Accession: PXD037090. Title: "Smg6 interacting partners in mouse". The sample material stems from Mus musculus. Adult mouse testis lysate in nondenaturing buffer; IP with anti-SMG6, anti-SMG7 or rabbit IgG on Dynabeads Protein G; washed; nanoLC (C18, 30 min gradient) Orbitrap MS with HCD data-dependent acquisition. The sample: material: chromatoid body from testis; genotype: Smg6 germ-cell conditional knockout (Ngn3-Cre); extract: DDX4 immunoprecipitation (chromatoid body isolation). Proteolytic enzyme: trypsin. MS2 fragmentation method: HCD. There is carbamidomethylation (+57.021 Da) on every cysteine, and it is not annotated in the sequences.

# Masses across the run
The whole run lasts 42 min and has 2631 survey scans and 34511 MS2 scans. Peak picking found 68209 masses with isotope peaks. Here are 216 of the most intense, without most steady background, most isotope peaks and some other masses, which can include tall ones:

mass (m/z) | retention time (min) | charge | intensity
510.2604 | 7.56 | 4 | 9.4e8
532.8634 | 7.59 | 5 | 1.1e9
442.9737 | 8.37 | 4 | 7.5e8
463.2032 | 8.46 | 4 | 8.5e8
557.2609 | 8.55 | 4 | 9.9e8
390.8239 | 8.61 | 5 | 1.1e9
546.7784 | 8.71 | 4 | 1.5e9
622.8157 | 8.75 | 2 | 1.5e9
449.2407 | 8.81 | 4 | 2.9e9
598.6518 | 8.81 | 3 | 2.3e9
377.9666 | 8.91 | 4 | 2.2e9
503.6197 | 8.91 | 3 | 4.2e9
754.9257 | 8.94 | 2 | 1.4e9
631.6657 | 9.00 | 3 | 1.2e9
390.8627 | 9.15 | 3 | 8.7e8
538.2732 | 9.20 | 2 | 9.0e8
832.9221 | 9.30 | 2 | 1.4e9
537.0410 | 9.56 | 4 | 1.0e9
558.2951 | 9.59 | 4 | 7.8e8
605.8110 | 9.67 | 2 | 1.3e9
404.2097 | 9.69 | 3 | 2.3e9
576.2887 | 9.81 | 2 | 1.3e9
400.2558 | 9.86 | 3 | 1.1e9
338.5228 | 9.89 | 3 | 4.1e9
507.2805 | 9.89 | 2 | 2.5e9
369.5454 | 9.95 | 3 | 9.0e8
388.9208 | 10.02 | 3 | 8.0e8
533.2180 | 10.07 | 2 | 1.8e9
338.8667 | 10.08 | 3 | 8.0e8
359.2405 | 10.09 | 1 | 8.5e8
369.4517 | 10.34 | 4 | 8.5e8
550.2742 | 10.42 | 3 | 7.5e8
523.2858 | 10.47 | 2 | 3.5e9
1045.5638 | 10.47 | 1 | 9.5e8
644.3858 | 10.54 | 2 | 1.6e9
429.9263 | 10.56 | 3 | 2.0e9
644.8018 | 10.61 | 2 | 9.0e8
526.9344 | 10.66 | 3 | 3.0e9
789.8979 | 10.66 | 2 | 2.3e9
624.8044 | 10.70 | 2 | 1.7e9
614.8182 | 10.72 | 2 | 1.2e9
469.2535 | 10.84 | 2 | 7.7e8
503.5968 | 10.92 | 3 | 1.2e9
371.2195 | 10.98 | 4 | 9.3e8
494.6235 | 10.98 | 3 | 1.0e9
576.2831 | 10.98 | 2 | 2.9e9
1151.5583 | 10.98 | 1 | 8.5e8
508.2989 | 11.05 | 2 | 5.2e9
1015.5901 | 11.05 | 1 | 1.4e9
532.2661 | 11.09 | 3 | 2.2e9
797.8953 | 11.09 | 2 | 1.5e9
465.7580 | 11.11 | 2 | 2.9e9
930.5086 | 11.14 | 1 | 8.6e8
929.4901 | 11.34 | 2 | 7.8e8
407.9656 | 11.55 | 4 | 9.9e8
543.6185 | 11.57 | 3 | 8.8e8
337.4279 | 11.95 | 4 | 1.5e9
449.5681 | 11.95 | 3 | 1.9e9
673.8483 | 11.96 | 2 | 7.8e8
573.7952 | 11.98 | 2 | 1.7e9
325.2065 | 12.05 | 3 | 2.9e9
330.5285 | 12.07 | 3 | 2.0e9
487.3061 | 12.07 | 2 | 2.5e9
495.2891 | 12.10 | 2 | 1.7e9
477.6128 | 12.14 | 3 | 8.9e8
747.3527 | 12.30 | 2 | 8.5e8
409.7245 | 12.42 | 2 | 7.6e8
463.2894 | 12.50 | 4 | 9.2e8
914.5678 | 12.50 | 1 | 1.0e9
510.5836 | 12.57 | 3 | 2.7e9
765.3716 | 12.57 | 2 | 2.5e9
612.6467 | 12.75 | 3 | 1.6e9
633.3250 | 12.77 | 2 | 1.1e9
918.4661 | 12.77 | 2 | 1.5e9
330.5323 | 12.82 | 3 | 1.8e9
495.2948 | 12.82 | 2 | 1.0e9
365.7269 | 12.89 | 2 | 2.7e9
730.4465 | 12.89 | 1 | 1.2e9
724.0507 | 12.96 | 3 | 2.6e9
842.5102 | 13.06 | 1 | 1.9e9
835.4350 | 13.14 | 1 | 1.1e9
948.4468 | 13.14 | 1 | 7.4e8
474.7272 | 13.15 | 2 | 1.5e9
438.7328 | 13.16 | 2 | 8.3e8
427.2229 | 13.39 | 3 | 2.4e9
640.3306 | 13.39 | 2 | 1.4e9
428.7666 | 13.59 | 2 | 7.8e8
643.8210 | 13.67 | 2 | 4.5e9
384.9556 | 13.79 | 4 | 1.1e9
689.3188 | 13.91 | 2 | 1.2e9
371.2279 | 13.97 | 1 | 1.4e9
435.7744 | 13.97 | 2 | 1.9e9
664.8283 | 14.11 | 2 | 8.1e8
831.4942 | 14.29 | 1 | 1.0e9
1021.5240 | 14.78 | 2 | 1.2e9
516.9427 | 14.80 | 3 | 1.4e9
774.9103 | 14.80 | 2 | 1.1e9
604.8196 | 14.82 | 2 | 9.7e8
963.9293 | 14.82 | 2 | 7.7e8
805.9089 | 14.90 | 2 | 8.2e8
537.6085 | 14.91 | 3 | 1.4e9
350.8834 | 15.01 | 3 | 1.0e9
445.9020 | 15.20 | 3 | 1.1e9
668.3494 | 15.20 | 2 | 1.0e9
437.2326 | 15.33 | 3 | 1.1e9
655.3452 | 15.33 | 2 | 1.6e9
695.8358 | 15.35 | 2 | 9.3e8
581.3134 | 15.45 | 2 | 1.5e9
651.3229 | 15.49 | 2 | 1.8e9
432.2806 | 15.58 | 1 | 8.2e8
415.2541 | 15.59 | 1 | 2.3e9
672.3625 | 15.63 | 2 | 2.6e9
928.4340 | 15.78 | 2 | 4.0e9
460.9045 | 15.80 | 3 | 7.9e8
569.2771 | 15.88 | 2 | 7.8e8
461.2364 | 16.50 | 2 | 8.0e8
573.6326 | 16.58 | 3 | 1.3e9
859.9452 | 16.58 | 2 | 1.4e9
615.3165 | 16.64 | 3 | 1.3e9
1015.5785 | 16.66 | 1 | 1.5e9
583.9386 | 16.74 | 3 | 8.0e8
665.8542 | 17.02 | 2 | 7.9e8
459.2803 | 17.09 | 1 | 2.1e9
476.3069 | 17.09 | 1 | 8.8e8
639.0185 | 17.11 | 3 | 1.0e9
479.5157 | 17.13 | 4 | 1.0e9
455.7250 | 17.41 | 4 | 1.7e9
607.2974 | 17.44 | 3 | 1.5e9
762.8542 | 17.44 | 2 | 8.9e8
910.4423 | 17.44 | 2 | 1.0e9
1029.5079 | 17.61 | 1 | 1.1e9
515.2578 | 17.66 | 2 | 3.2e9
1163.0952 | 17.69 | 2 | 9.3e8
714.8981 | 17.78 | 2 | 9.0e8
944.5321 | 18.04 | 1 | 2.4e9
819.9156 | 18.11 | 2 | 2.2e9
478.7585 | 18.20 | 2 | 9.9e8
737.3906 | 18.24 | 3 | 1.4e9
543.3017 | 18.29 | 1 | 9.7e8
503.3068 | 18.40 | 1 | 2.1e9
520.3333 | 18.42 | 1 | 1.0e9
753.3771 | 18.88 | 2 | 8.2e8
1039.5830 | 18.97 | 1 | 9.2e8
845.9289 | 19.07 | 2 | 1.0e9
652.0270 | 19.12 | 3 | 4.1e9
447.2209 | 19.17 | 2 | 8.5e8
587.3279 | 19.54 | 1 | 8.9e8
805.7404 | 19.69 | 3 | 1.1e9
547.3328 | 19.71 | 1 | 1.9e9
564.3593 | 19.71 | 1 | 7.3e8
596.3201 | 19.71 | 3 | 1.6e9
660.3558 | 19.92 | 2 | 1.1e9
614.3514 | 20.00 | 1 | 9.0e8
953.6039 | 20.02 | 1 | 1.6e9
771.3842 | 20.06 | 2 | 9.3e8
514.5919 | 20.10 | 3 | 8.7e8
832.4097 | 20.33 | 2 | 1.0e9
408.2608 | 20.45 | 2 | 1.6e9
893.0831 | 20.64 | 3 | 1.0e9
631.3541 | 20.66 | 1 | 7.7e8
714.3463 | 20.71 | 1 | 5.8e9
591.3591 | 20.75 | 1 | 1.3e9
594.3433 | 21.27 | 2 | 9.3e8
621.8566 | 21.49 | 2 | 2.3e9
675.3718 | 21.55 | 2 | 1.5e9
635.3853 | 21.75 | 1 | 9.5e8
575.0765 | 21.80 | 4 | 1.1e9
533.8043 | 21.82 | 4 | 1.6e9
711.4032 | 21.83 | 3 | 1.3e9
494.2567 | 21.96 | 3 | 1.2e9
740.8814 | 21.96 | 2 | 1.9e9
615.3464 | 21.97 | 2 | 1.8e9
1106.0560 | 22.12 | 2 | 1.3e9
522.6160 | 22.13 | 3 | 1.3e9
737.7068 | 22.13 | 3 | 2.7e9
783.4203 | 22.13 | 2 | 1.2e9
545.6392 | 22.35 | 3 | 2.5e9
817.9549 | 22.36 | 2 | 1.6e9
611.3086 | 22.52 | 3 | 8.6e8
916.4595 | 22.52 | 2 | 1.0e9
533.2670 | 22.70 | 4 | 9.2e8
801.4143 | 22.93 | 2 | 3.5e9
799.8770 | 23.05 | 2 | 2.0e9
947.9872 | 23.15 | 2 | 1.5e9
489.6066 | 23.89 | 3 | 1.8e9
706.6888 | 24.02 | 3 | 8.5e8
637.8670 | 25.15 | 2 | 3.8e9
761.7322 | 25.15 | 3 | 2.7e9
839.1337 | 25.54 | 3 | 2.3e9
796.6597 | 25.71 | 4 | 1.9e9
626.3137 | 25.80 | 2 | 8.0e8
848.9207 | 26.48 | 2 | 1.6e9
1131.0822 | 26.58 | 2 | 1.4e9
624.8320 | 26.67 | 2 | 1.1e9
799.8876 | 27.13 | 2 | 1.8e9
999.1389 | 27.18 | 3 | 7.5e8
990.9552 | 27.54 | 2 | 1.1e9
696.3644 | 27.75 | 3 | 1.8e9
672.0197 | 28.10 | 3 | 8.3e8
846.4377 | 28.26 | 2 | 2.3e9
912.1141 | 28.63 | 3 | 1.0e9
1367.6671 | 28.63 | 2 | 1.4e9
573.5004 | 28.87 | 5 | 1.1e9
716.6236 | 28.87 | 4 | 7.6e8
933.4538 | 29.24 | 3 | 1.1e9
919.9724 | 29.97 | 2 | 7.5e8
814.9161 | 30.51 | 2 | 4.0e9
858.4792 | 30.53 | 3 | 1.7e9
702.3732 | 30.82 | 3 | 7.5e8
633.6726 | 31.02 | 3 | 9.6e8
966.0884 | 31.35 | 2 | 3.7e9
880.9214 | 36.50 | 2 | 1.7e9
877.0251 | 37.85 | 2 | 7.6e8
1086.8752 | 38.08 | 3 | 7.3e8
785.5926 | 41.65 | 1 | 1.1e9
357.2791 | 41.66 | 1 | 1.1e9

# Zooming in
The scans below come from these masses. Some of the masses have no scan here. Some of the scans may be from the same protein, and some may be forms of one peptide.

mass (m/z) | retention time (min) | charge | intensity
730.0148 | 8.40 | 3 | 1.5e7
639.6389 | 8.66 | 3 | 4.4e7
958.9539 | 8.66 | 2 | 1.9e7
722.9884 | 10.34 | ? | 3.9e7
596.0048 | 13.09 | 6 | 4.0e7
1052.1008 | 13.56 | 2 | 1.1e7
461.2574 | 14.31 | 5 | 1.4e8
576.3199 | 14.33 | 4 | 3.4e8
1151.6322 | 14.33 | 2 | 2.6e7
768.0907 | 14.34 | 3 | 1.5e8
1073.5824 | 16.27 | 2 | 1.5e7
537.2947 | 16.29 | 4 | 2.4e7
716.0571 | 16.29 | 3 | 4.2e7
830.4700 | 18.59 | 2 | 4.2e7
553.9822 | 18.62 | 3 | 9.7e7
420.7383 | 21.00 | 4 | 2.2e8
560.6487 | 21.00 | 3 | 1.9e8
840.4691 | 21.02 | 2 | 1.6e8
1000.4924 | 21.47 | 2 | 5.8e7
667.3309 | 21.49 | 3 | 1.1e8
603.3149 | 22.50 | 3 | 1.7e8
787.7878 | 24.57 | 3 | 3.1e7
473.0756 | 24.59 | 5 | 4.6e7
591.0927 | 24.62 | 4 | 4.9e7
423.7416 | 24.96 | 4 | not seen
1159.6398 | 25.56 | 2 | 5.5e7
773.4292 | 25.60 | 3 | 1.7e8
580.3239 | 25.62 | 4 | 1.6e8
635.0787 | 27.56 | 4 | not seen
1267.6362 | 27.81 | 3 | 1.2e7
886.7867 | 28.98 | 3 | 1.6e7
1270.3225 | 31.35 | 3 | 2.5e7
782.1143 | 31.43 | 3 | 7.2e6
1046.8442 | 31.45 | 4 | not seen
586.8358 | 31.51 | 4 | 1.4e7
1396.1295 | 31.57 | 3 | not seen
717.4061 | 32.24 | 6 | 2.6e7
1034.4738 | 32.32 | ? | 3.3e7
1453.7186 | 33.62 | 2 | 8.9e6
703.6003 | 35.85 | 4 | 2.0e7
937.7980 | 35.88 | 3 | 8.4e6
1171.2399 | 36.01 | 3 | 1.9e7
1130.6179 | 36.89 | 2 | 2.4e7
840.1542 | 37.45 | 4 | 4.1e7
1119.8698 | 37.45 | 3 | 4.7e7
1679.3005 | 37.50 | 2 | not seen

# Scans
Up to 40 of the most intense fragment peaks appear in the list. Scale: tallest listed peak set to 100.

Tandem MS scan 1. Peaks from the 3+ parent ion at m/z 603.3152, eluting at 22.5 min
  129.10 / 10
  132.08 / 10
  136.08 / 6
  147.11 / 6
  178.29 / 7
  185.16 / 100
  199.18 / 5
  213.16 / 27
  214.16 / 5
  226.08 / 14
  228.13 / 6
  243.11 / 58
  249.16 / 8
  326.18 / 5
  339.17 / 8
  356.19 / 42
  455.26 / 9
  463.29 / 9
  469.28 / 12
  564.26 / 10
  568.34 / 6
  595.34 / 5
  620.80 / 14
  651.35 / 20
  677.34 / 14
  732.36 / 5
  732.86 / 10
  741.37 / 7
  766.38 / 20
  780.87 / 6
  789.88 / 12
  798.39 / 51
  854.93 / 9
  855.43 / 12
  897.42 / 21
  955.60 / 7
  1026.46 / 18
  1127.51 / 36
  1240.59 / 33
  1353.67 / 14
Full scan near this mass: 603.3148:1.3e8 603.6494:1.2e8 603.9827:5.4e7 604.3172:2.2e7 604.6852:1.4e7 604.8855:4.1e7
Call: VINQILTEMDGMSTKK [firm]
Protein: Transitional endoplasmic reticulum ATPase (Vcp, Q01853)
Marked peaks:
147.11	y1+
463.29	y4+
651.35	y6+
326.18	y6++
766.38	y7+
897.42	y8+
1026.46	y9+
1127.51	y10+
564.26	y10++
1240.59	y11+
620.80	y11++
1353.67	y12+
677.34	y12++
741.37	y13++
798.39	y14++
854.93	y15++
213.16	b2+
455.26	b4+
568.34	b5+
129.10	y1-H2O+
732.36	y13-H2O++
732.86	y13-NH3++
789.88	y14-NH3++
185.16	a2+
228.13	internal IN
243.11	internal NQ
356.19	internal INQ
469.28	internal INQI
855.43	y15++ isotope

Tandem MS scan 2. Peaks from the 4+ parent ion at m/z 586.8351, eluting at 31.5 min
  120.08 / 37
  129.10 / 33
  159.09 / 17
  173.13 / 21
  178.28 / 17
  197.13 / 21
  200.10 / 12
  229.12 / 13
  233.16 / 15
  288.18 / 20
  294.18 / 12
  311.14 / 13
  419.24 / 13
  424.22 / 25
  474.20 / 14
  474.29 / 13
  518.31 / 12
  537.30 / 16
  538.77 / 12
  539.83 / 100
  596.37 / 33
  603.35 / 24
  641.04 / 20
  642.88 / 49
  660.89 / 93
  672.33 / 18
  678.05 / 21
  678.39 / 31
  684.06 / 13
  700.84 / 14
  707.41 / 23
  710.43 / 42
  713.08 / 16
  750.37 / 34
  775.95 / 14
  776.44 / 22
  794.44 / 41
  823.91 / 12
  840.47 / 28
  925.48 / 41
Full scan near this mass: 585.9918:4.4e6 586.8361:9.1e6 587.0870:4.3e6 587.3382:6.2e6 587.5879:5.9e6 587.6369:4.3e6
Call: [Gln->pyro-Glu]-QLAQIKEMVELPLRHPALFK [firm]
Protein: Transitional endoplasmic reticulum ATPase (Vcp, Q01853)
Marked peaks:
294.18	y2+
288.18	y5++
539.83	y9++
596.37	y10++
660.89	y11++
710.43	y12++
775.95	y13++
840.47	y14++
603.35	y15+++
641.04	y16+++
707.41	y18+++
424.22	b4+
537.30	b5+
794.44	b7+
925.48	b8+
129.10	y1-H2O+
197.13	a2+
200.10	internal AQ
229.12	internal VE
419.24	internal HPAL
120.08	immonium F
776.44	y13++ isotope

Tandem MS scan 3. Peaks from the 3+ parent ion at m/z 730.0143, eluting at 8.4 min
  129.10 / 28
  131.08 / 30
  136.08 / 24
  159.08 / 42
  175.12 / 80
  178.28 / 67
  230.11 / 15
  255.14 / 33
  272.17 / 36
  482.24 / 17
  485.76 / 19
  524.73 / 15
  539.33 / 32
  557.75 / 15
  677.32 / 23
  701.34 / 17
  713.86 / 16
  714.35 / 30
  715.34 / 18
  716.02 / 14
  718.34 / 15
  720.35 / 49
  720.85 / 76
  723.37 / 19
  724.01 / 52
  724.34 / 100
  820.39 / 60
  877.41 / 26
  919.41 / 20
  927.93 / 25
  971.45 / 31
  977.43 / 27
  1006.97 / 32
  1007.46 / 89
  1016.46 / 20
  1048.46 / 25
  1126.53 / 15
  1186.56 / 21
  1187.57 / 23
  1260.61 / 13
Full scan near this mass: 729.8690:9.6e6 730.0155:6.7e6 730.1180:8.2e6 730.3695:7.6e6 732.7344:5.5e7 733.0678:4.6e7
Call: SAASTNPDRVQGAGGQNMRDR [tentative]
Protein: Nucleolar GTP-binding protein 2 (Gnl2, Q99LH1), if the peptide is right
Marked peaks:
175.12	y1+
677.32	y19+++
159.08	b2+
230.11	b3+
1007.46	b20++
713.86	y13-H2O++
714.35	y13-NH3++
820.39	y15-NH3++
877.41	y16-NH3++
927.93	y17-NH3++
971.45	y18-NH3++
1006.97	y19-NH3++
131.08	a2+
724.01	precursor-H2O+++
724.34	precursor-NH3+++

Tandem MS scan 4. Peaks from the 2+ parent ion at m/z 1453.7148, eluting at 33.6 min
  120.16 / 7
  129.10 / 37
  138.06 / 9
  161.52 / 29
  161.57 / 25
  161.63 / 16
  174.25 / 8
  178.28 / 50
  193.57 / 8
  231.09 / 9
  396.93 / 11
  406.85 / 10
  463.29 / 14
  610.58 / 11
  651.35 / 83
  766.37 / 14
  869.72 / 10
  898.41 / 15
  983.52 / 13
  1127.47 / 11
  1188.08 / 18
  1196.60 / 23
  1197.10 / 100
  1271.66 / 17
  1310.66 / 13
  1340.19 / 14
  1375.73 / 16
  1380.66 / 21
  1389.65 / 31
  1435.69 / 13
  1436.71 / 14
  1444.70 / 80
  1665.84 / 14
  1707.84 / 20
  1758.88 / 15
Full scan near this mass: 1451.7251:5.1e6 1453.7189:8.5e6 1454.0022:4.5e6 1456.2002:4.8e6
Call: GGNIGDGGGAADRVINQILTEMDGMSTKK picked at isotope +1 [tentative]
Protein: Transitional endoplasmic reticulum ATPase (Vcp, Q01853), if the peptide is right
Marked peaks:
463.29	y4+
651.35	y6+
766.37	y7+
1196.60	y23++
1310.66	b15+
1665.84	b18+
129.10	y1-H2O+
1188.08	y23-NH3++
1444.70	precursor-NH3++
1197.10	y23++ isotope

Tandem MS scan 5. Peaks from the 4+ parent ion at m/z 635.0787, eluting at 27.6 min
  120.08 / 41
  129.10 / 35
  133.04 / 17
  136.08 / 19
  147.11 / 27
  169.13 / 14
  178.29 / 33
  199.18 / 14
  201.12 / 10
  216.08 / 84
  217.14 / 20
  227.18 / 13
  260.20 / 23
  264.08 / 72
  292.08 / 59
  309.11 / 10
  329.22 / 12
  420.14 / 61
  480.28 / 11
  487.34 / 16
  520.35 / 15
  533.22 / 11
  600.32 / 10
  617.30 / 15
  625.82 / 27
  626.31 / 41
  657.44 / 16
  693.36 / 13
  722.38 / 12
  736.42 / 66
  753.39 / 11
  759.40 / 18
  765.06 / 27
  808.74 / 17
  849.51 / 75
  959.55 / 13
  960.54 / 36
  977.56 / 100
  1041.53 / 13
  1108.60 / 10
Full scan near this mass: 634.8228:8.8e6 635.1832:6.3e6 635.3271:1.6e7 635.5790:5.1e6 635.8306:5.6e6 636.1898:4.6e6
Call: LMESHGFEEYMKELGVGLALRK [tentative]
Protein: Fatty acid-binding protein 5 (Fabp5, Q05816), if the peptide is right
Marked peaks:
147.11	y1+
487.34	y4+
657.44	y6+
329.22	y6++
765.06	y20+++
808.74	y21+++
129.10	y1-H2O+
217.14	a2+
120.08	immonium F
136.08	immonium Y
Probable second peptide in the scan: CMQLTDFILK (2+, m/z 634.82): y2+ 260.20, b2+ 292.08, b3+ 420.14, y4+ 520.35, b4+ 533.22, y6+ 736.42, y7+ 849.51, y8+ 977.56, y9+ 1108.60

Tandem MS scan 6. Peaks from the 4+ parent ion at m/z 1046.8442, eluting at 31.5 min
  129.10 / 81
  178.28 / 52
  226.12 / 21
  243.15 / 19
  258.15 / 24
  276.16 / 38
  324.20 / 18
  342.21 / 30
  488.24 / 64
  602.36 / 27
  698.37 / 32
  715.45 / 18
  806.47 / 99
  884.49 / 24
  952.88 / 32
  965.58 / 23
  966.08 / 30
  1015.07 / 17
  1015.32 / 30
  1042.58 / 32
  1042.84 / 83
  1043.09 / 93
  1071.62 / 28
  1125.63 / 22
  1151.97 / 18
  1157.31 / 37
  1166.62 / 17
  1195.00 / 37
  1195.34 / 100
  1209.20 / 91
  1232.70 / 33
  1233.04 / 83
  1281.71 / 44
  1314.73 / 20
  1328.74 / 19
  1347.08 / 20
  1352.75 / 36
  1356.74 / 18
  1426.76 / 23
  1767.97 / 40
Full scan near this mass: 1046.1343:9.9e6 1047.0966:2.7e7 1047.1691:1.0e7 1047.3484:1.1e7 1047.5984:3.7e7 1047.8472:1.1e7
Call: KNVFIIGATNRPDIIDPAILRPGRLDQLIYIPLPDEK [good]
Protein: Transitional endoplasmic reticulum ATPase (Vcp, Q01853)
Marked peaks:
276.16	y2+
488.24	y4+
698.37	y6+
1328.74	y11+
1209.20	y21++
806.47	y21+++
1157.31	y31+++
1195.00	y32+++
1232.70	y33+++
1281.71	y34+++
1314.73	y35+++
1352.75	y36+++
243.15	b2+
342.21	b3+
602.36	b5+
715.45	b6+
1426.76	b13+
1767.97	b16+
884.49	b16++
952.88	b26+++
1195.34	b32+++
1233.04	b33+++
129.10	y1-H2O+
258.15	y2-H2O+
226.12	b2-NH3+
324.20	b3-H2O+
1042.58	precursor-NH3++++
1042.84	precursor-NH3++++ isotope
1043.09	precursor-NH3++++ 2nd isotope

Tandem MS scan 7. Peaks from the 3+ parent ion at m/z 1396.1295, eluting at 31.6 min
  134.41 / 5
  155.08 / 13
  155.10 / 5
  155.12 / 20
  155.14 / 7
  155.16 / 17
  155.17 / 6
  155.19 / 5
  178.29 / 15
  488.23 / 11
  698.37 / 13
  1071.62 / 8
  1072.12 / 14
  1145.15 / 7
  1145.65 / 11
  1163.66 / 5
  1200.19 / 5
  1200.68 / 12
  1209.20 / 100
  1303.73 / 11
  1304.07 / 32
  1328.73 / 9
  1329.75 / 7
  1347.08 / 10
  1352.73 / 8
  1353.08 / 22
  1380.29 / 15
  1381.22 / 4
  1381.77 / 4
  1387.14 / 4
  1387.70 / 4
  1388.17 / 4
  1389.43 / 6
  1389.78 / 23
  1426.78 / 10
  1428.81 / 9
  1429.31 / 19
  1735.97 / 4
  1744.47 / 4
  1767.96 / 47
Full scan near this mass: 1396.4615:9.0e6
Call: KNVFIIGATNRPDIIDPAILRPGRLDQLIYIPLPDEK picked at isotope +2 [tentative]
Protein: Transitional endoplasmic reticulum ATPase (Vcp, Q01853), if the peptide is right
Marked peaks:
488.23	y4+
698.37	y6+
1200.68	y10+
1328.73	y11+
1209.20	y21++
1426.78	b13+
1767.96	b16+
1428.81	b26++
1200.19	y21-H2O++
1389.43	precursor-H2O+++
1389.78	precursor-NH3+++
155.08	internal PG
1429.31	b26++ isotope

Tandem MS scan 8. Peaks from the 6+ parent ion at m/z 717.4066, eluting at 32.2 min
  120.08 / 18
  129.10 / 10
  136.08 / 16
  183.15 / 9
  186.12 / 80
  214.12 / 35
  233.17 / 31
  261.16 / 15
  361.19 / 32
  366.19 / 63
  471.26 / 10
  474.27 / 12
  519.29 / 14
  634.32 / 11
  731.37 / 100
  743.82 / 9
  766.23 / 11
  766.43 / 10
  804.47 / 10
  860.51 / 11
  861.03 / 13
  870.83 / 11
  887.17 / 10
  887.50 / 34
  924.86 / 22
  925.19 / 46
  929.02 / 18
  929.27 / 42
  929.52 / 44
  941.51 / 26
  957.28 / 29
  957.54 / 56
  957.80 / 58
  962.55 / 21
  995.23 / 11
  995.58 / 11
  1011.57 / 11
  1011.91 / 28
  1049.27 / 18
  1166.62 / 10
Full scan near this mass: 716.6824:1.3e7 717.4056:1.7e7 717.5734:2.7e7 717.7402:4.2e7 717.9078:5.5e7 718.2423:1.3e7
Call: NVFIIGATNRPDIIDPAILRPGRLDQLIYIPLPDEKSR [tentative]
Protein: Transitional endoplasmic reticulum ATPase (Vcp, Q01853), if the peptide is right
Marked peaks:
519.29	y4+
634.32	y5+
731.37	y6+
366.19	y6++
941.51	y8+
471.26	y8++
214.12	b2+
361.19	b3+
474.27	b4+
186.12	a2+
233.17	internal FI-CO
261.16	internal FI
120.08	immonium F
136.08	immonium Y

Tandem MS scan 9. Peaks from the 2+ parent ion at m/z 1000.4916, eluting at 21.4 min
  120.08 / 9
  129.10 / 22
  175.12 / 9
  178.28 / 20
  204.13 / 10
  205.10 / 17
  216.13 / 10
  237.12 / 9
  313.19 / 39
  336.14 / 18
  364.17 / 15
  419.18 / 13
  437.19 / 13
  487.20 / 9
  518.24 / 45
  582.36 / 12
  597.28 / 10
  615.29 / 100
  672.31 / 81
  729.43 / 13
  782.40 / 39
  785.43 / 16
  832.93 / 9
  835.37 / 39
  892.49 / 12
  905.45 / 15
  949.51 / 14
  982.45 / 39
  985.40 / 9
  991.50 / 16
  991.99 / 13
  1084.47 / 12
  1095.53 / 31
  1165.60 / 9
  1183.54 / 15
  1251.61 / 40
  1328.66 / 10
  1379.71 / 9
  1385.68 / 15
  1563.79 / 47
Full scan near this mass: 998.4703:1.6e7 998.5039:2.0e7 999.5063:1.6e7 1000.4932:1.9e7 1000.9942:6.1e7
Call: FGMTPSKGVLFYGPPGCGK [firm]
Protein: Transitional endoplasmic reticulum ATPase (Vcp, Q01853)
Marked peaks:
204.13	y2+
364.17	y3+
518.24	y5+
615.29	y6+
672.31	y7+
835.37	y8+
982.45	y9+
1095.53	y10+
1251.61	y12+
1379.71	y13+
1563.79	y15+
782.40	y15++
832.93	y16++
205.10	b2+
336.14	b3+
437.19	b4+
905.45	b9+
1165.60	b11+
1328.66	b12+
1385.68	b13+
129.10	y1-H2O+
419.18	b4-H2O+
991.99	precursor-NH3++
216.13	internal SK
313.19	internal PSK
582.36	internal PSKGVL
120.08	immonium F

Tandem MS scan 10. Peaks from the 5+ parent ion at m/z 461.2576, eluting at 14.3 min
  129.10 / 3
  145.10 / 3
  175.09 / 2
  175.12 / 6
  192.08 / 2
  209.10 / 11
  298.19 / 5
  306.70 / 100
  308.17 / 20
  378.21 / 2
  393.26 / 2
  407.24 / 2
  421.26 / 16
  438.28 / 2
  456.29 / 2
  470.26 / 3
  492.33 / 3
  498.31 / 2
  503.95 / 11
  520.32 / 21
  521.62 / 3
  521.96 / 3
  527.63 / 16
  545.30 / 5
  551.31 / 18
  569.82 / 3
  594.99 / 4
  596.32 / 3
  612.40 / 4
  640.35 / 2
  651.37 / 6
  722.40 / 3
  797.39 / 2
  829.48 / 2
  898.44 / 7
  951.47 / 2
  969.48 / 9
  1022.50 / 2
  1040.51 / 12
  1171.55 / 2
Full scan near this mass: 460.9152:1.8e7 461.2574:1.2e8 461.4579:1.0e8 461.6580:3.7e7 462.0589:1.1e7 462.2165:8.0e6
Call: AHVIVMAATNRPNSIDPALRR [firm]
Protein: Transitional endoplasmic reticulum ATPase (Vcp, Q01853)
Marked peaks:
175.12	y1+
612.40	y5+
306.70	y5++
569.82	y10++
470.26	y12+++
503.95	y13+++
527.63	y14+++
551.31	y15+++
594.99	y16+++
209.10	b2+
308.17	b3+
421.26	b4+
520.32	b5+
651.37	b6+
722.40	b7+
498.31	y4-NH3+
298.19	y5-NH3++
393.26	a4+
492.33	a5+
438.28	internal PALR

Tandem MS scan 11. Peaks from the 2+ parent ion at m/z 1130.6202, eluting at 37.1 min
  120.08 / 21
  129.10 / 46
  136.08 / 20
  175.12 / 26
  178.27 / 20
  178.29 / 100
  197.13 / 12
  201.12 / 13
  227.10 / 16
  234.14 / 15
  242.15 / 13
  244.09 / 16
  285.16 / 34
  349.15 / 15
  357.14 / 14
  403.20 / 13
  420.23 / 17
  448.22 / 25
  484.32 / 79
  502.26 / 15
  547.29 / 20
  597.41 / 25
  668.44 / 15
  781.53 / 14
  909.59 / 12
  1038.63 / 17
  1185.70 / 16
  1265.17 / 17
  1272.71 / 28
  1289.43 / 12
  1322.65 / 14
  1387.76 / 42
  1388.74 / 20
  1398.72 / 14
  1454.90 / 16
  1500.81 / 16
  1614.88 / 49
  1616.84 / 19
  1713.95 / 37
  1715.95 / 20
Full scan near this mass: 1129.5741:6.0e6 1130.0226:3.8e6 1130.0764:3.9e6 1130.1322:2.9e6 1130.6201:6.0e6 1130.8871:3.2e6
Call: VGQYVVNLDSFEQLALPVLR [firm]
Protein: Cancer-related nucleoside-triphosphatase homolog (Ntpcr, Q9CQA9)
Marked peaks:
175.12	y1+
484.32	y4+
597.41	y5+
668.44	y6+
781.53	y7+
909.59	y8+
1038.63	y9+
1185.70	y10+
1387.76	y12+
1614.88	y14+
1713.95	y15+
285.16	b3+
448.22	b4+
547.29	b5+
129.10	a2+
420.23	a4+
197.13	internal PV
242.15	internal QL
349.15	internal GQY
120.08	immonium F
136.08	immonium Y

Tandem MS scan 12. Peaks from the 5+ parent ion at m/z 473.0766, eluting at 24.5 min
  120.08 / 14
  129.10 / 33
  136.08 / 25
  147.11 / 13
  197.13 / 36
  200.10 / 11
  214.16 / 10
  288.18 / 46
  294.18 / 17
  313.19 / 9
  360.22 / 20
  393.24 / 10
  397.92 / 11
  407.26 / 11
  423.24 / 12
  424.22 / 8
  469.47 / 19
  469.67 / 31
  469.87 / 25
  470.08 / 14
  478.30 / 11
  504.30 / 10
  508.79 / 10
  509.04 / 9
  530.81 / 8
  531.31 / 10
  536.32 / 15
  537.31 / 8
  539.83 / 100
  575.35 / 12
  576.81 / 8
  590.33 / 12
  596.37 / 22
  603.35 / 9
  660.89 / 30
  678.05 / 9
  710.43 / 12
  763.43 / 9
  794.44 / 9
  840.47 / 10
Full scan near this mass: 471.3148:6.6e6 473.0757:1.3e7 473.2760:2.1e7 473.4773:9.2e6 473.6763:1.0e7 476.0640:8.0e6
Compared with scan 2, the neutral mass is about 17.04 Da heavier. Shared peaks include that scan's y2+, y5++, y9++, y10++, y11++, y12++, y14++ and y15+++.
Call: QLAQIKEMVELPLRHPALFK [firm]
Protein: Transitional endoplasmic reticulum ATPase (Vcp, Q01853)
Marked peaks:
147.11	y1+
294.18	y2+
407.26	y3+
478.30	y4+
575.35	y5+
288.18	y5++
539.83	y9++
360.22	y9+++
596.37	y10++
397.92	y10+++
660.89	y11++
710.43	y12++
840.47	y14++
603.35	y15+++
313.19	b3+
129.10	y1-H2O+
531.31	y9-NH3++
423.24	b4-H2O+
424.22	b4-NH3+
536.32	b5-H2O+
794.44	b7-NH3+
576.81	b10-H2O++
214.16	a2+
469.47	precursor-H2O^5
469.67	precursor-NH3^5
200.10	internal AQ
504.30	internal PLRH
120.08	immonium F
469.87	precursor-NH3^5 isotope
470.08	precursor-NH3^5 2nd isotope

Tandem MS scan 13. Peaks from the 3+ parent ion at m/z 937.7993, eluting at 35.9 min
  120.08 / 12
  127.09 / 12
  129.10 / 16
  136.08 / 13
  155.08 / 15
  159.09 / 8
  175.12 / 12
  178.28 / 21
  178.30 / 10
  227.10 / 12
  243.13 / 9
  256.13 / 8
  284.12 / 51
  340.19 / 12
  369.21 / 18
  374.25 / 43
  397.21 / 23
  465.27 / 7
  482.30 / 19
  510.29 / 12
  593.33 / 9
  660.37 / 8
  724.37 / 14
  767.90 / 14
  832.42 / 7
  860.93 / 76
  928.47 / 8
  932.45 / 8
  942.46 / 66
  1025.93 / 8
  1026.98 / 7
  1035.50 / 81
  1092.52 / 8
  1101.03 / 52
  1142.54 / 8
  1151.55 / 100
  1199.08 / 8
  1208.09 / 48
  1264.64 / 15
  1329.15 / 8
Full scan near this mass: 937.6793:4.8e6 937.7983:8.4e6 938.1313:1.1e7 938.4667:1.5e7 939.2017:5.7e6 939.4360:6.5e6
Call: GPELLTMW[Oxidation]FGESEANVREIFDKAR [good]
Protein: Transitional endoplasmic reticulum ATPase (Vcp, Q01853)
Marked peaks:
175.12	y1+
374.25	y3+
767.90	y13++
832.42	y14++
860.93	y15++
1035.50	y17++
1101.03	y18++
1151.55	y19++
1208.09	y20++
1264.64	y21++
1329.15	y22++
155.08	b2+
284.12	b3+
397.21	b4+
510.29	b5+
1092.52	y18-NH3++
1142.54	y19-H2O++
1199.08	y20-H2O++
593.33	b6-H2O+
724.37	b7-H2O+
127.09	a2+
256.13	a3+
369.21	a4+
482.30	a5+
227.10	internal PE
243.13	internal EL
340.19	internal PEL
120.08	immonium F
159.09	immonium W

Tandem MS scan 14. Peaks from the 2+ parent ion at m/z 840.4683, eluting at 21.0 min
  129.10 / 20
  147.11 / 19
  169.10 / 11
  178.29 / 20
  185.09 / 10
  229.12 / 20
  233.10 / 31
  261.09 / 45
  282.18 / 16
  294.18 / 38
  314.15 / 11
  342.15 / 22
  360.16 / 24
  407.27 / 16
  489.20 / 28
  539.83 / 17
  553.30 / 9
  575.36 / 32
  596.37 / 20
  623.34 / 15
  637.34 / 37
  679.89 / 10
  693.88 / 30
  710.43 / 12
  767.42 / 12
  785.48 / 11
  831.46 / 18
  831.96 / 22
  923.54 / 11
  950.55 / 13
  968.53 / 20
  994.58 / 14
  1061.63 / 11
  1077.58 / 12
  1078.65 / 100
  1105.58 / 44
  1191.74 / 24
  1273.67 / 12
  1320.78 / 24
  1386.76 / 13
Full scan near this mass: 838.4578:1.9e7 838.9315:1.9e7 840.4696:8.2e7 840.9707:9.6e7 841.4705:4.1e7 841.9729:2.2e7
Compared with scan 12, the neutral mass is about 681.42 Da lighter. The peaks in common include that scan's y1+, y2+, y3+, y5+, y9++, y10++ and y12++.
Call: EMVELPLRHPALFK [firm]
Protein: Transitional endoplasmic reticulum ATPase (Vcp, Q01853)
Marked peaks:
147.11	y1+
294.18	y2+
407.27	y3+
575.36	y5+
1078.65	y9+
539.83	y9++
1191.74	y10+
596.37	y10++
1320.78	y11+
710.43	y12++
261.09	b2+
360.16	b3+
489.20	b4+
968.53	b8+
1105.58	b9+
553.30	b9++
1273.67	b11+
637.34	b11++
1386.76	b12+
693.88	b12++
767.42	b13++
129.10	y1-H2O+
1061.63	y9-NH3+
342.15	b3-H2O+
233.10	a2+
831.46	precursor-H2O++
831.96	precursor-NH3++
169.10	internal PA
229.12	internal VE
282.18	internal PAL

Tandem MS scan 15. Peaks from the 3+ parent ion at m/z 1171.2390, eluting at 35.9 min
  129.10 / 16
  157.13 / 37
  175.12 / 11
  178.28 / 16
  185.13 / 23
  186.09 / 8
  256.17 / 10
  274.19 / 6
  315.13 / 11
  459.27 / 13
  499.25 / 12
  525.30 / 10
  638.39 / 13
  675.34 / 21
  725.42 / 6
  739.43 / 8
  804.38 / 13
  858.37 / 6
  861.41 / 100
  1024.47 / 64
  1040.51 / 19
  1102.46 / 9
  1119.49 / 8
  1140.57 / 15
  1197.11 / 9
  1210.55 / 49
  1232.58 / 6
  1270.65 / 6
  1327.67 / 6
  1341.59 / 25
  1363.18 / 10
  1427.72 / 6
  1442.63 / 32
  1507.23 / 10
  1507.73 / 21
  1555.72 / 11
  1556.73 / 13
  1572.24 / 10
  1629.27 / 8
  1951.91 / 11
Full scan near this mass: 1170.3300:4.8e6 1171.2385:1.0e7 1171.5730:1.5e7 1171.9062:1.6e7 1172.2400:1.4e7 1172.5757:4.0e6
Call: AIANECQANFISIKGPELLTMW[Oxidation]FGESEANVR [fair] or AIANECQANFISIKGPELLTM[Oxidation]WFGESEANVR [speculative]
Localization is not certain.
Protein: Transitional endoplasmic reticulum ATPase (Vcp, Q01853)
Marked peaks for the first candidate:
175.12	y1+
274.19	y2+
459.27	y4+
675.34	y6+
804.38	y7+
861.41	y8+
1210.55	y10+
1341.59	y11+
1442.63	y12+
1555.72	y13+
1951.91	y17+
1040.51	y18++
1140.57	y20++
1197.11	y21++
1270.65	y22++
1327.67	y23++
1363.18	y24++
1507.23	y26++
185.13	b2+
256.17	b3+
499.25	b5+
858.37	b8+
1119.49	b10+
1232.58	b11+
1102.46	b10-NH3+
157.13	a2+
186.09	internal AN
315.13	internal ANE
1507.73	y26++ isotope
1556.73	y13+ isotope

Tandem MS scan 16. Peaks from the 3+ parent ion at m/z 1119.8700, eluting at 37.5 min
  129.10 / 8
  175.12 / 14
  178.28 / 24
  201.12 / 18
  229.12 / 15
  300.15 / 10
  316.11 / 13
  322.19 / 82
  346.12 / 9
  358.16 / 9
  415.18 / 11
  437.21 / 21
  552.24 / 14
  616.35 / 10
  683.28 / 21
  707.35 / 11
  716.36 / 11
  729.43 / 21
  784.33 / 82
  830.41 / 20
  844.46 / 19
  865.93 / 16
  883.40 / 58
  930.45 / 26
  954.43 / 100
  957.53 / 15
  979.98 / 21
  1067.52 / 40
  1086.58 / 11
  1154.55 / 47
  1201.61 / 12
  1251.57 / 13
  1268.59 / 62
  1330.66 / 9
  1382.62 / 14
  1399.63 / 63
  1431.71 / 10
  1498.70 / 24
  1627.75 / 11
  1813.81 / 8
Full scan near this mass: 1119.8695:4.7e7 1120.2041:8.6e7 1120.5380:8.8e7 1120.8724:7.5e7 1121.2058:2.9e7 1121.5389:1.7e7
Call: KKMDLIDLEDETIDAEVMNSLAVTMDDFR [firm]
Protein: Transitional endoplasmic reticulum ATPase (Vcp, Q01853)
Marked peaks:
175.12	y1+
322.19	y2+
437.21	y3+
552.24	y4+
683.28	y5+
784.33	y6+
883.40	y7+
954.43	y8+
1067.52	y9+
1154.55	y10+
1268.59	y11+
1399.63	y12+
1498.70	y13+
1627.75	y14+
1813.81	y16+
129.10	b2++
616.35	b5+
729.43	b6+
844.46	b7+
1086.58	b9+
1201.61	b10+
1330.66	b11+
1431.71	b12+
716.36	b12++
830.41	b14++
865.93	b15++
930.45	b16++
979.98	b17++
1251.57	y11-NH3+
1382.62	y12-NH3+
707.35	b12-H2O++
201.12	internal SL
229.12	internal DL
300.15	internal IDA
316.11	internal DAE
346.12	internal DET
358.16	internal DLE
415.18	internal DAEV

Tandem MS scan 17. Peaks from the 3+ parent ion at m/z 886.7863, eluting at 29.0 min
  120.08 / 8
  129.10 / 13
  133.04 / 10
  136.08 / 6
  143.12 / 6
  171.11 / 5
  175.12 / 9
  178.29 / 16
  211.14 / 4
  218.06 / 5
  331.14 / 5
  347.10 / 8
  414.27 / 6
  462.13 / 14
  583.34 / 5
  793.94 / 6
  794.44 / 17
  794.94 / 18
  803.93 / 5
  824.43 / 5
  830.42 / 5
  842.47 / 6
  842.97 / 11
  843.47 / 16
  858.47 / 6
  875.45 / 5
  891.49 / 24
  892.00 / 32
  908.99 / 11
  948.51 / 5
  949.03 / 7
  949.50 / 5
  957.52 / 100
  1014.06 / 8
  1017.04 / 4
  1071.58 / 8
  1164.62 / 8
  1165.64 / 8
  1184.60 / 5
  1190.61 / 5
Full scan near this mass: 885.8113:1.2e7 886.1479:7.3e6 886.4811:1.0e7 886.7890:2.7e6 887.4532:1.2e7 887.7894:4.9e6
Call: AVCGEDLPPLTYDQLKDLNLLDR [good]
Protein: Lanosterol 14-alpha demethylase (Cyp51a1, Q8K0C4)
Marked peaks:
175.12	y1+
858.47	y7+
803.93	y13++
908.99	y15++
957.52	y16++
1014.06	y17++
1071.58	y18++
1164.62	y20++
171.11	b2+
331.14	b3+
948.51	y16-H2O++
143.12	a2+
211.14	internal LP
218.06	internal CG
347.10	internal CGE
462.13	internal CGED
133.04	immonium C(cam)
136.08	immonium Y

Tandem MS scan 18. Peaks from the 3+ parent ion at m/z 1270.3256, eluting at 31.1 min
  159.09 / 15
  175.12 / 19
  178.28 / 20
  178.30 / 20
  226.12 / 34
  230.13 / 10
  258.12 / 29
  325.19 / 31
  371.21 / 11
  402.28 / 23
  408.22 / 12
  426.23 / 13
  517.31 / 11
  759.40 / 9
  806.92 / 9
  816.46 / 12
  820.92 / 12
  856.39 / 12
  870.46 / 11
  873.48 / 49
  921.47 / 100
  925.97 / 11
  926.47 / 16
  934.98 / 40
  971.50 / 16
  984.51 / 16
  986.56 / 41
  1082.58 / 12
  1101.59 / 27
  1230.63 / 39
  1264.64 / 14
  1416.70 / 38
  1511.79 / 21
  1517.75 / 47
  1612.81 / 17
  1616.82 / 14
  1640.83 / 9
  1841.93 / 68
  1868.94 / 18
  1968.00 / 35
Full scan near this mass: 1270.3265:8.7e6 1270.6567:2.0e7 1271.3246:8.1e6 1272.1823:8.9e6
Call: WALSQSNPSALRETVVEVPQVTWEDIGGLEDVKR [firm]
Protein: Transitional endoplasmic reticulum ATPase (Vcp, Q01853)
Marked peaks:
175.12	y1+
402.28	y3+
517.31	y4+
816.46	y7+
873.48	y8+
986.56	y9+
1101.59	y10+
1230.63	y11+
1416.70	y12+
1517.75	y13+
1616.82	y14+
1841.93	y16+
921.47	y16++
1511.79	y27++
258.12	b2+
371.21	b3+
1640.83	b15+
820.92	b15++
870.46	b16++
1868.94	b17+
934.98	b17++
1968.00	b18+
984.51	b18++
925.97	b17-H2O++
926.47	b17-NH3++
230.13	a2+
1264.64	precursor-NH3+++
226.12	internal PQ
325.19	internal VPQ
426.23	internal PQVT
159.09	immonium W

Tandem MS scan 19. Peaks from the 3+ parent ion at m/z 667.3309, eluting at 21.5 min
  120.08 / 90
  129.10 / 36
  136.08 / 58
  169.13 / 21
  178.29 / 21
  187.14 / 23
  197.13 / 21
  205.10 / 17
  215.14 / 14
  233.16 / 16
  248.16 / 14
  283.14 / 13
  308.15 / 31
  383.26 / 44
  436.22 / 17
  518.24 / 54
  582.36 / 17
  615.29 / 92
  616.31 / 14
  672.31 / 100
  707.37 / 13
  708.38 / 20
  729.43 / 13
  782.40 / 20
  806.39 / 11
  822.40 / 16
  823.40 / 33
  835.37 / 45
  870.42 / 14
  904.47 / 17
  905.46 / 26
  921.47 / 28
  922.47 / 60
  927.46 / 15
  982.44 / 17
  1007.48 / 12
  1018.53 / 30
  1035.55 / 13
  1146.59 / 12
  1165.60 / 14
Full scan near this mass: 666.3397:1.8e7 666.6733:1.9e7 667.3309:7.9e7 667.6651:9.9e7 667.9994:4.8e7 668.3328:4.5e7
Same neutral mass as scan 9, in a different charge state and at about the same time. Recurring here: that scan's b9+, b11+, y5+, y6+, y7+, y8+, y9+ and y15++.
Call: FGMTPSKGVLFYGPPGCGK [firm]
Protein: Transitional endoplasmic reticulum ATPase (Vcp, Q01853)
Marked peaks:
518.24	y5+
615.29	y6+
308.15	y6++
672.31	y7+
835.37	y8+
982.44	y9+
782.40	y15++
205.10	b2+
806.39	b8+
905.46	b9+
1018.53	b10+
1165.60	b11+
129.10	y1-H2O+
582.36	internal PSKGVL
120.08	immonium F
136.08	immonium Y

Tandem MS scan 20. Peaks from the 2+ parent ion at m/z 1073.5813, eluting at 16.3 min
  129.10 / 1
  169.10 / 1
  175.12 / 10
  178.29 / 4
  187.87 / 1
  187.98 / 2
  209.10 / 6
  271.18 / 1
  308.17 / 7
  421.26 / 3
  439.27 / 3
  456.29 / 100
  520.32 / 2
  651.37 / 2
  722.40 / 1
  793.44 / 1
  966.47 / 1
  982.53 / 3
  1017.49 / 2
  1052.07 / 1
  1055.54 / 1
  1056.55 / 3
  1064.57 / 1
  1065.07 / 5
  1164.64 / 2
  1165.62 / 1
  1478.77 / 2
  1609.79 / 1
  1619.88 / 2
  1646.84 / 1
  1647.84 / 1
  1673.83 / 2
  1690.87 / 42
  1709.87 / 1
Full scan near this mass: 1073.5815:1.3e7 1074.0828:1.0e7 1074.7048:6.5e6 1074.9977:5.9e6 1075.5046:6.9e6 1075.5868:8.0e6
Compared with scan 10, the neutral mass is about 156.10 Da lighter. The peaks in common include that scan's b2+, b3+, b4+, b5+, b6+, b7+ and y1+. Moved by the same mass: scan 10's y5+ to 456.29 (y4+ here).
Call: AHVIVMAATNRPNSIDPALR [firm]
Protein: Transitional endoplasmic reticulum ATPase (Vcp, Q01853)
Marked peaks:
175.12	y1+
456.29	y4+
982.53	y9+
209.10	b2+
308.17	b3+
421.26	b4+
520.32	b5+
651.37	b6+
722.40	b7+
793.44	b8+
1164.64	b11+
1690.87	b16+
271.18	y2-NH3+
439.27	y4-NH3+
1478.77	y14-NH3+
1673.83	b16-NH3+
1064.57	precursor-H2O++
1065.07	precursor-NH3++
169.10	internal PA

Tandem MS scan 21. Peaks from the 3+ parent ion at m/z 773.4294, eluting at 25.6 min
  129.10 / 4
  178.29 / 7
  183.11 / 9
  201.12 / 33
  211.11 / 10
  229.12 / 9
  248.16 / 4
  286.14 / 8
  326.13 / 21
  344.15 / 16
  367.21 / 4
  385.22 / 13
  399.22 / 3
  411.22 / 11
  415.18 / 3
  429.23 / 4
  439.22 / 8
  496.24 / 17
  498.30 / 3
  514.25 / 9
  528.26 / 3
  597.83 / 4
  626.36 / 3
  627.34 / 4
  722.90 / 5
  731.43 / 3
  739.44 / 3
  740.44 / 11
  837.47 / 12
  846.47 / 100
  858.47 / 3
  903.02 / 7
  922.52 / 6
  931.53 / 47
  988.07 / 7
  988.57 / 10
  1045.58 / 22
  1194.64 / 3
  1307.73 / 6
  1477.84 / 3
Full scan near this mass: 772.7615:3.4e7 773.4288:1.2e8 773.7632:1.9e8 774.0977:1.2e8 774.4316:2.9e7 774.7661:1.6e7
Call: EVDIGIPDATGRLEILQIHTK [firm]
Protein: Transitional endoplasmic reticulum ATPase (Vcp, Q01853)
Marked peaks:
248.16	y2+
385.22	y3+
498.30	y4+
626.36	y5+
739.44	y6+
740.44	y13++
846.47	y15++
903.02	y16++
931.53	y17++
988.07	y18++
1045.58	y19++
229.12	b2+
344.15	b3+
514.25	b5+
627.34	b6+
129.10	y1-H2O+
367.21	y3-H2O+
731.43	y13-H2O++
837.47	y15-H2O++
922.52	y17-H2O++
211.11	b2-H2O+
326.13	b3-H2O+
439.22	b4-H2O+
496.24	b5-H2O+
201.12	a2+
286.14	internal DIG
399.22	internal DIGI
988.57	y18++ isotope

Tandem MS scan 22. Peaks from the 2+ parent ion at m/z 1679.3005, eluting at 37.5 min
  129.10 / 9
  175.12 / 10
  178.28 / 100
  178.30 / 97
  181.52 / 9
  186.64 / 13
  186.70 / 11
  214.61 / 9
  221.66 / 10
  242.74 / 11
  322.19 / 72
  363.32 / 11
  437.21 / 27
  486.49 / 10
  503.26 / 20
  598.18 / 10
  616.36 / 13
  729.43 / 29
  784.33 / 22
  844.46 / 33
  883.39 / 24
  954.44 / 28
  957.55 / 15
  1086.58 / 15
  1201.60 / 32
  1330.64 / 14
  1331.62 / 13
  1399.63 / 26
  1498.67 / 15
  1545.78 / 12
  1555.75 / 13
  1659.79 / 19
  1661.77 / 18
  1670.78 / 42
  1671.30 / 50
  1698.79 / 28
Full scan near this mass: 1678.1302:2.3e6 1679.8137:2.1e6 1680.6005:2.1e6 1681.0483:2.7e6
Same neutral mass as scan 16, at another charge and at about the same time. The peaks in common include scan 16's b11+, y1+, y2+, y3+, y6+, y7+, y8+ and y12+.
Call: KKMDLIDLEDETIDAEVMNSLAVTMDDFR [firm]
Protein: Transitional endoplasmic reticulum ATPase (Vcp, Q01853)
Marked peaks:
175.12	y1+
322.19	y2+
437.21	y3+
784.33	y6+
883.39	y7+
954.44	y8+
1399.63	y12+
1698.79	y15+
503.26	b4+
616.36	b5+
729.43	b6+
844.46	b7+
957.55	b8+
1086.58	b9+
1201.60	b10+
1330.64	b11+
1659.79	b14+
1670.78	precursor-NH3++

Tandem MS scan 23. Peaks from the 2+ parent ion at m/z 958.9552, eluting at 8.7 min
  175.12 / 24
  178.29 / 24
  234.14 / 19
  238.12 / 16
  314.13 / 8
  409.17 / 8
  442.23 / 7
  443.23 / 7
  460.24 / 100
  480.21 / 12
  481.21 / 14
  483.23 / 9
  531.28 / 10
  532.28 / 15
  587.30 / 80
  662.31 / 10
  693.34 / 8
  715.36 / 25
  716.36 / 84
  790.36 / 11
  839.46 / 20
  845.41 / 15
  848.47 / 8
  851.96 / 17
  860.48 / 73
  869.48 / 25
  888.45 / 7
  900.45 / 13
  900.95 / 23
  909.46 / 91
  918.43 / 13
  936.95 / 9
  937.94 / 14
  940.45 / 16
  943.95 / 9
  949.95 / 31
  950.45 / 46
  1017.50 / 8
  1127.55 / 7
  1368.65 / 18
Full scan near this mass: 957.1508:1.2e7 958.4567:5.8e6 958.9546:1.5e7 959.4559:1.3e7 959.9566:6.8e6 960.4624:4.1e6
Call: SAASTNPDRVQGAGGQNMR [good]
Protein: Nucleolar GTP-binding protein 2 (Gnl2, Q99LH1)
Marked peaks:
175.12	y1+
662.31	y6+
790.36	y8+
918.43	y9+
1017.50	y10+
587.30	y11++
693.34	y13++
1127.55	b11+
1368.65	y13-NH3+
949.95	precursor-H2O++
950.45	precursor-NH3++
483.23	internal NPDR

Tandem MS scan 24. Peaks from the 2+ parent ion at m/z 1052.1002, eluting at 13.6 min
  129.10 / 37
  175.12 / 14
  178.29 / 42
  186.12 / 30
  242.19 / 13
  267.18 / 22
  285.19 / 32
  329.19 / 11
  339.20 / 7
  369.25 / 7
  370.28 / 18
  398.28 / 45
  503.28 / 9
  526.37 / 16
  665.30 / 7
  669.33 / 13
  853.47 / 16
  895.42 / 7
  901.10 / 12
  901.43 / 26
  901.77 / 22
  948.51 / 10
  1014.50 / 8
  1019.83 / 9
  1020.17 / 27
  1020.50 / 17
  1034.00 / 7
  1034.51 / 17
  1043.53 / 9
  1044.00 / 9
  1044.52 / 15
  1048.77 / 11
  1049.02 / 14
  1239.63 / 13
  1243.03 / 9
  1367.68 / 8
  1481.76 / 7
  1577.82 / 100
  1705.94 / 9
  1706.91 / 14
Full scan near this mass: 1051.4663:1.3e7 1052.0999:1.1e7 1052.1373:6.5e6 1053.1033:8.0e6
Call: GKVIKPLQYQSTVASGTVAR [good]
Protein: Nucleolar GTP-binding protein 2 (Gnl2, Q99LH1)
Marked peaks:
175.12	y1+
503.28	y5+
948.51	y10+
1239.63	y12+
1367.68	y13+
1577.82	y15+
1705.94	y16+
853.47	y16++
186.12	b2+
285.19	b3+
398.28	b4+
526.37	b5+
267.18	b3-H2O+
370.28	a4+
242.19	internal IK
339.20	internal PLQ

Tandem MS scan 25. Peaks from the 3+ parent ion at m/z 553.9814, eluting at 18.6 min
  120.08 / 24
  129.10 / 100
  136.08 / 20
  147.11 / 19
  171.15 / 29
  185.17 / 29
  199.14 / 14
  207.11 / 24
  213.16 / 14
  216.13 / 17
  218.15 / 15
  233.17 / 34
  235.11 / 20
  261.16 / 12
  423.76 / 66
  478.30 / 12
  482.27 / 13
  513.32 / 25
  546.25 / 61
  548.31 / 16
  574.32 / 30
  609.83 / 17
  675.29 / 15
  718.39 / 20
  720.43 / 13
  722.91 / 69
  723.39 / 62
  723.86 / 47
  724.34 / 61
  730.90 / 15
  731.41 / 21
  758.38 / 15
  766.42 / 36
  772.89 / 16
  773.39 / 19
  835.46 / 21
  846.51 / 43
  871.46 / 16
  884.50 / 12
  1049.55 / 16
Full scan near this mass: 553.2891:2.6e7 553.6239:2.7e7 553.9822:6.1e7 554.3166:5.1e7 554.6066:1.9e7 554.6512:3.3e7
Call: KSPVAKDVDLEFLAK [firm]
Protein: Transitional endoplasmic reticulum ATPase (Vcp, Q01853)
Marked peaks:
147.11	y1+
218.15	y2+
478.30	y4+
720.43	y6+
835.46	y7+
1049.55	y9+
722.91	y13++
482.27	y13+++
766.42	y14++
216.13	b2+
129.10	y1-H2O+
548.31	precursor-NH3+++
120.08	immonium F

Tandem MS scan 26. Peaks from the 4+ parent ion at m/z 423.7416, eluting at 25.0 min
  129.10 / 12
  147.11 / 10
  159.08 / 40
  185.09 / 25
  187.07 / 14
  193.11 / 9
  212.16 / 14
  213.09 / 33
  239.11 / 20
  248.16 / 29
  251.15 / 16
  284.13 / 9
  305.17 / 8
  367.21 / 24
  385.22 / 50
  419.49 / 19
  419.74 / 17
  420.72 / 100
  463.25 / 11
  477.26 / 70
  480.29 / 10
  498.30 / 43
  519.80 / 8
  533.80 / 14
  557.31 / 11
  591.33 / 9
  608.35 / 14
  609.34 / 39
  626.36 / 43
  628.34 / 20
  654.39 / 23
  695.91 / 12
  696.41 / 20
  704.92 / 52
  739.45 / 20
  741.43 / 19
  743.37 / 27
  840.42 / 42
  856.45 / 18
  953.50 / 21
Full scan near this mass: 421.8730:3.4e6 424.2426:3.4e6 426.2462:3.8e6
Against scan 21, this peptide measures about 626.33 Da lighter. Recurring here: scan 21's y2+, y3+, y4+, y5+ and y6+.
Call: PDATGRLEILQIHTK [firm]
Protein: Transitional endoplasmic reticulum ATPase (Vcp, Q01853)
Marked peaks:
147.11	y1+
248.16	y2+
385.22	y3+
193.11	y3++
498.30	y4+
626.36	y5+
739.45	y6+
654.39	y11++
704.92	y12++
213.09	b2+
284.13	b3+
840.42	b8+
420.72	b8++
953.50	b9+
477.26	b9++
533.80	b10++
129.10	y1-H2O+
367.21	y3-H2O+
480.29	y4-H2O+
608.35	y5-H2O+
609.34	y5-NH3+
305.17	y5-NH3++
695.91	y12-H2O++
696.41	y12-NH3++
185.09	a2+
419.49	precursor-NH3++++
159.08	internal TG
187.07	internal DA
239.11	internal HT
251.15	internal IH
419.74	precursor-NH3++++ isotope

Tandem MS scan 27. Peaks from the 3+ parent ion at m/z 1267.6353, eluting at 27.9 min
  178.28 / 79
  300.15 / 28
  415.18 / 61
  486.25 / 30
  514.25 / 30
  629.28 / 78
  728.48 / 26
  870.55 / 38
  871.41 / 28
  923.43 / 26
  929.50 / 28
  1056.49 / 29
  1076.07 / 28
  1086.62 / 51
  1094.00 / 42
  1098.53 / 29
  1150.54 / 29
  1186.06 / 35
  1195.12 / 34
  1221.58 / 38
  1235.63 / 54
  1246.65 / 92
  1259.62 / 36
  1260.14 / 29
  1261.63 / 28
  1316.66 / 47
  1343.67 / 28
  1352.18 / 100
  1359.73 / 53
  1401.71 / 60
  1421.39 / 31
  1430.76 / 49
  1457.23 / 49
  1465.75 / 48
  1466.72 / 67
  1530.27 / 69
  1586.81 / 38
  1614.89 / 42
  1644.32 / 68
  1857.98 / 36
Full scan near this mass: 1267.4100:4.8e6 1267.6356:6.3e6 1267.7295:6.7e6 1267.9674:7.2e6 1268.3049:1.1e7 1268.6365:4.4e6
Call: LADDVDLEQVANETHGHVGADLAALCSEAALQAIRK [firm]
Protein: Transitional endoplasmic reticulum ATPase (Vcp, Q01853)
Marked peaks:
728.48	y6+
870.55	y8+
1086.62	y10+
1246.65	y11+
1359.73	y12+
1430.76	y13+
1614.89	y15+
1857.98	y18+
929.50	y18++
1076.07	y21++
1195.12	y23++
1316.66	y25++
1352.18	y26++
1401.71	y27++
1465.75	y28++
1530.27	y29++
1586.81	y30++
1644.32	y31++
300.15	b3+
415.18	b4+
514.25	b5+
629.28	b6+
871.41	b8+
1098.53	b10+
1094.00	b21++
1150.54	b22++
1186.06	b23++
1221.58	b24++
1343.67	y26-NH3++
1457.23	y28-NH3++
486.25	a5+
1261.63	precursor-H2O+++

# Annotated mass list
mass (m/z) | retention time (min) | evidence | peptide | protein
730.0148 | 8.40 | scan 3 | SAASTNPDRVQGAGGQNMRDR (uncertain) | Gnl2, if the peptide is right
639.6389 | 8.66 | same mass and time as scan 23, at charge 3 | SAASTNPDRVQGAGGQNMR | Gnl2
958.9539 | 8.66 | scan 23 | SAASTNPDRVQGAGGQNMR | Gnl2
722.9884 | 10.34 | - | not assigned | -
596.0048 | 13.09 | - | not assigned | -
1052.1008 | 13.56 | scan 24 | GKVIKPLQYQSTVASGTVAR | Gnl2
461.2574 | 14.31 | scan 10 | AHVIVMAATNRPNSIDPALRR | Vcp
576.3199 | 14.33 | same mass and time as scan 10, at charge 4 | AHVIVMAATNRPNSIDPALRR | Vcp
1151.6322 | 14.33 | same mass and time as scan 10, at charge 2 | AHVIVMAATNRPNSIDPALRR | Vcp
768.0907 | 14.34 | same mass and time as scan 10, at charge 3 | AHVIVMAATNRPNSIDPALRR | Vcp
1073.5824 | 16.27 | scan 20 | AHVIVMAATNRPNSIDPALR | Vcp
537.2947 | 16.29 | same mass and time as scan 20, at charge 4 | AHVIVMAATNRPNSIDPALR | Vcp
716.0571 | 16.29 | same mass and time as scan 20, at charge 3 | AHVIVMAATNRPNSIDPALR | Vcp
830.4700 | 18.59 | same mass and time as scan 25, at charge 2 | KSPVAKDVDLEFLAK | Vcp
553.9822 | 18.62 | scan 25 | KSPVAKDVDLEFLAK | Vcp
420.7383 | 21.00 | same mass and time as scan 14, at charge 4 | EMVELPLRHPALFK | Vcp
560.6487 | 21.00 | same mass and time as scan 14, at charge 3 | EMVELPLRHPALFK | Vcp
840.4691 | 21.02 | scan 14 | EMVELPLRHPALFK | Vcp
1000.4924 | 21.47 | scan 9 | FGMTPSKGVLFYGPPGCGK | Vcp
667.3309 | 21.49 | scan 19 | FGMTPSKGVLFYGPPGCGK | Vcp
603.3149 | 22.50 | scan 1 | VINQILTEMDGMSTKK | Vcp
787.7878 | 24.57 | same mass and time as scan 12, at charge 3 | QLAQIKEMVELPLRHPALFK | Vcp
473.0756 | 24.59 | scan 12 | QLAQIKEMVELPLRHPALFK | Vcp
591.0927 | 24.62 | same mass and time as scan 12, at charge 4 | QLAQIKEMVELPLRHPALFK | Vcp
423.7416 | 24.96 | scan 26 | PDATGRLEILQIHTK | Vcp
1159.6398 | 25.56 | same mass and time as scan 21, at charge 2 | EVDIGIPDATGRLEILQIHTK | Vcp
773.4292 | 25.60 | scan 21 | EVDIGIPDATGRLEILQIHTK | Vcp
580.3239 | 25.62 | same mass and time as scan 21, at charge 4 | EVDIGIPDATGRLEILQIHTK | Vcp
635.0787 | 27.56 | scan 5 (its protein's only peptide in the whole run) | LMESHGFEEYMKELGVGLALRK (uncertain) | Fabp5, if the peptide is right (rests on one peptide)
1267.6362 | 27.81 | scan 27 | LADDVDLEQVANETHGHVGADLAALCSEAALQAIRK | Vcp
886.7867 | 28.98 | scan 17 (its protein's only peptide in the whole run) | AVCGEDLPPLTYDQLKDLNLLDR | Cyp51a1 (rests on one peptide)
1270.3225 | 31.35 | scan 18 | WALSQSNPSALRETVVEVPQVTWEDIGGLEDVKR | Vcp
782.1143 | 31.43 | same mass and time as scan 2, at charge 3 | [Gln->pyro-Glu]-QLAQIKEMVELPLRHPALFK | Vcp
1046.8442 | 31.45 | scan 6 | KNVFIIGATNRPDIIDPAILRPGRLDQLIYIPLPDEK | Vcp
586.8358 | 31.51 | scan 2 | [Gln->pyro-Glu]-QLAQIKEMVELPLRHPALFK | Vcp
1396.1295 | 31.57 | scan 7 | KNVFIIGATNRPDIIDPAILRPGRLDQLIYIPLPDEK picked at isotope +2 (uncertain) | Vcp, if the peptide is right
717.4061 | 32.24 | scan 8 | NVFIIGATNRPDIIDPAILRPGRLDQLIYIPLPDEKSR (uncertain) | Vcp, if the peptide is right
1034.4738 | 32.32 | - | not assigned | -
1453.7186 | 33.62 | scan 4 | GGNIGDGGGAADRVINQILTEMDGMSTKK picked at isotope +1 (uncertain) | Vcp, if the peptide is right
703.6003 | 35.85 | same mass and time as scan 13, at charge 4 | GPELLTMW[Oxidation]FGESEANVREIFDKAR | Vcp
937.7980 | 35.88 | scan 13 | GPELLTMW[Oxidation]FGESEANVREIFDKAR | Vcp
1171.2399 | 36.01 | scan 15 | AIANECQANFISIKGPELLTMW[Oxidation]FGESEANVR (site uncertain) | Vcp
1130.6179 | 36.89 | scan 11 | VGQYVVNLDSFEQLALPVLR | Ntpcr
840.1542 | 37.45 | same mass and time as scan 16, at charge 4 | KKMDLIDLEDETIDAEVMNSLAVTMDDFR | Vcp
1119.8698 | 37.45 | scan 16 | KKMDLIDLEDETIDAEVMNSLAVTMDDFR | Vcp
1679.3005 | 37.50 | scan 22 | KKMDLIDLEDETIDAEVMNSLAVTMDDFR | Vcp

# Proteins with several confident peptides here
- Scans 1, 2, 6, 9, 10, 12, 13, 14, 15, 16, 18, 19, 20, 21, 22, 25, 26 and 27: 15 peptides of Transitional endoplasmic reticulum ATPase (Vcp, Q01853). These scans cover residues 212-231, 339-359, 366-386, 390-487, 506-524, 530-567, 600-651 and 663-677 of its 806 residues. Scans 4, 7 and 8 may belong here too.
- Scans 23 and 24: 2 peptides of Nucleolar GTP-binding protein 2 (Gnl2, Q99LH1). These scans cover residues 15-33 and 54-73 of its 728 residues. Scan 3 may belong here too.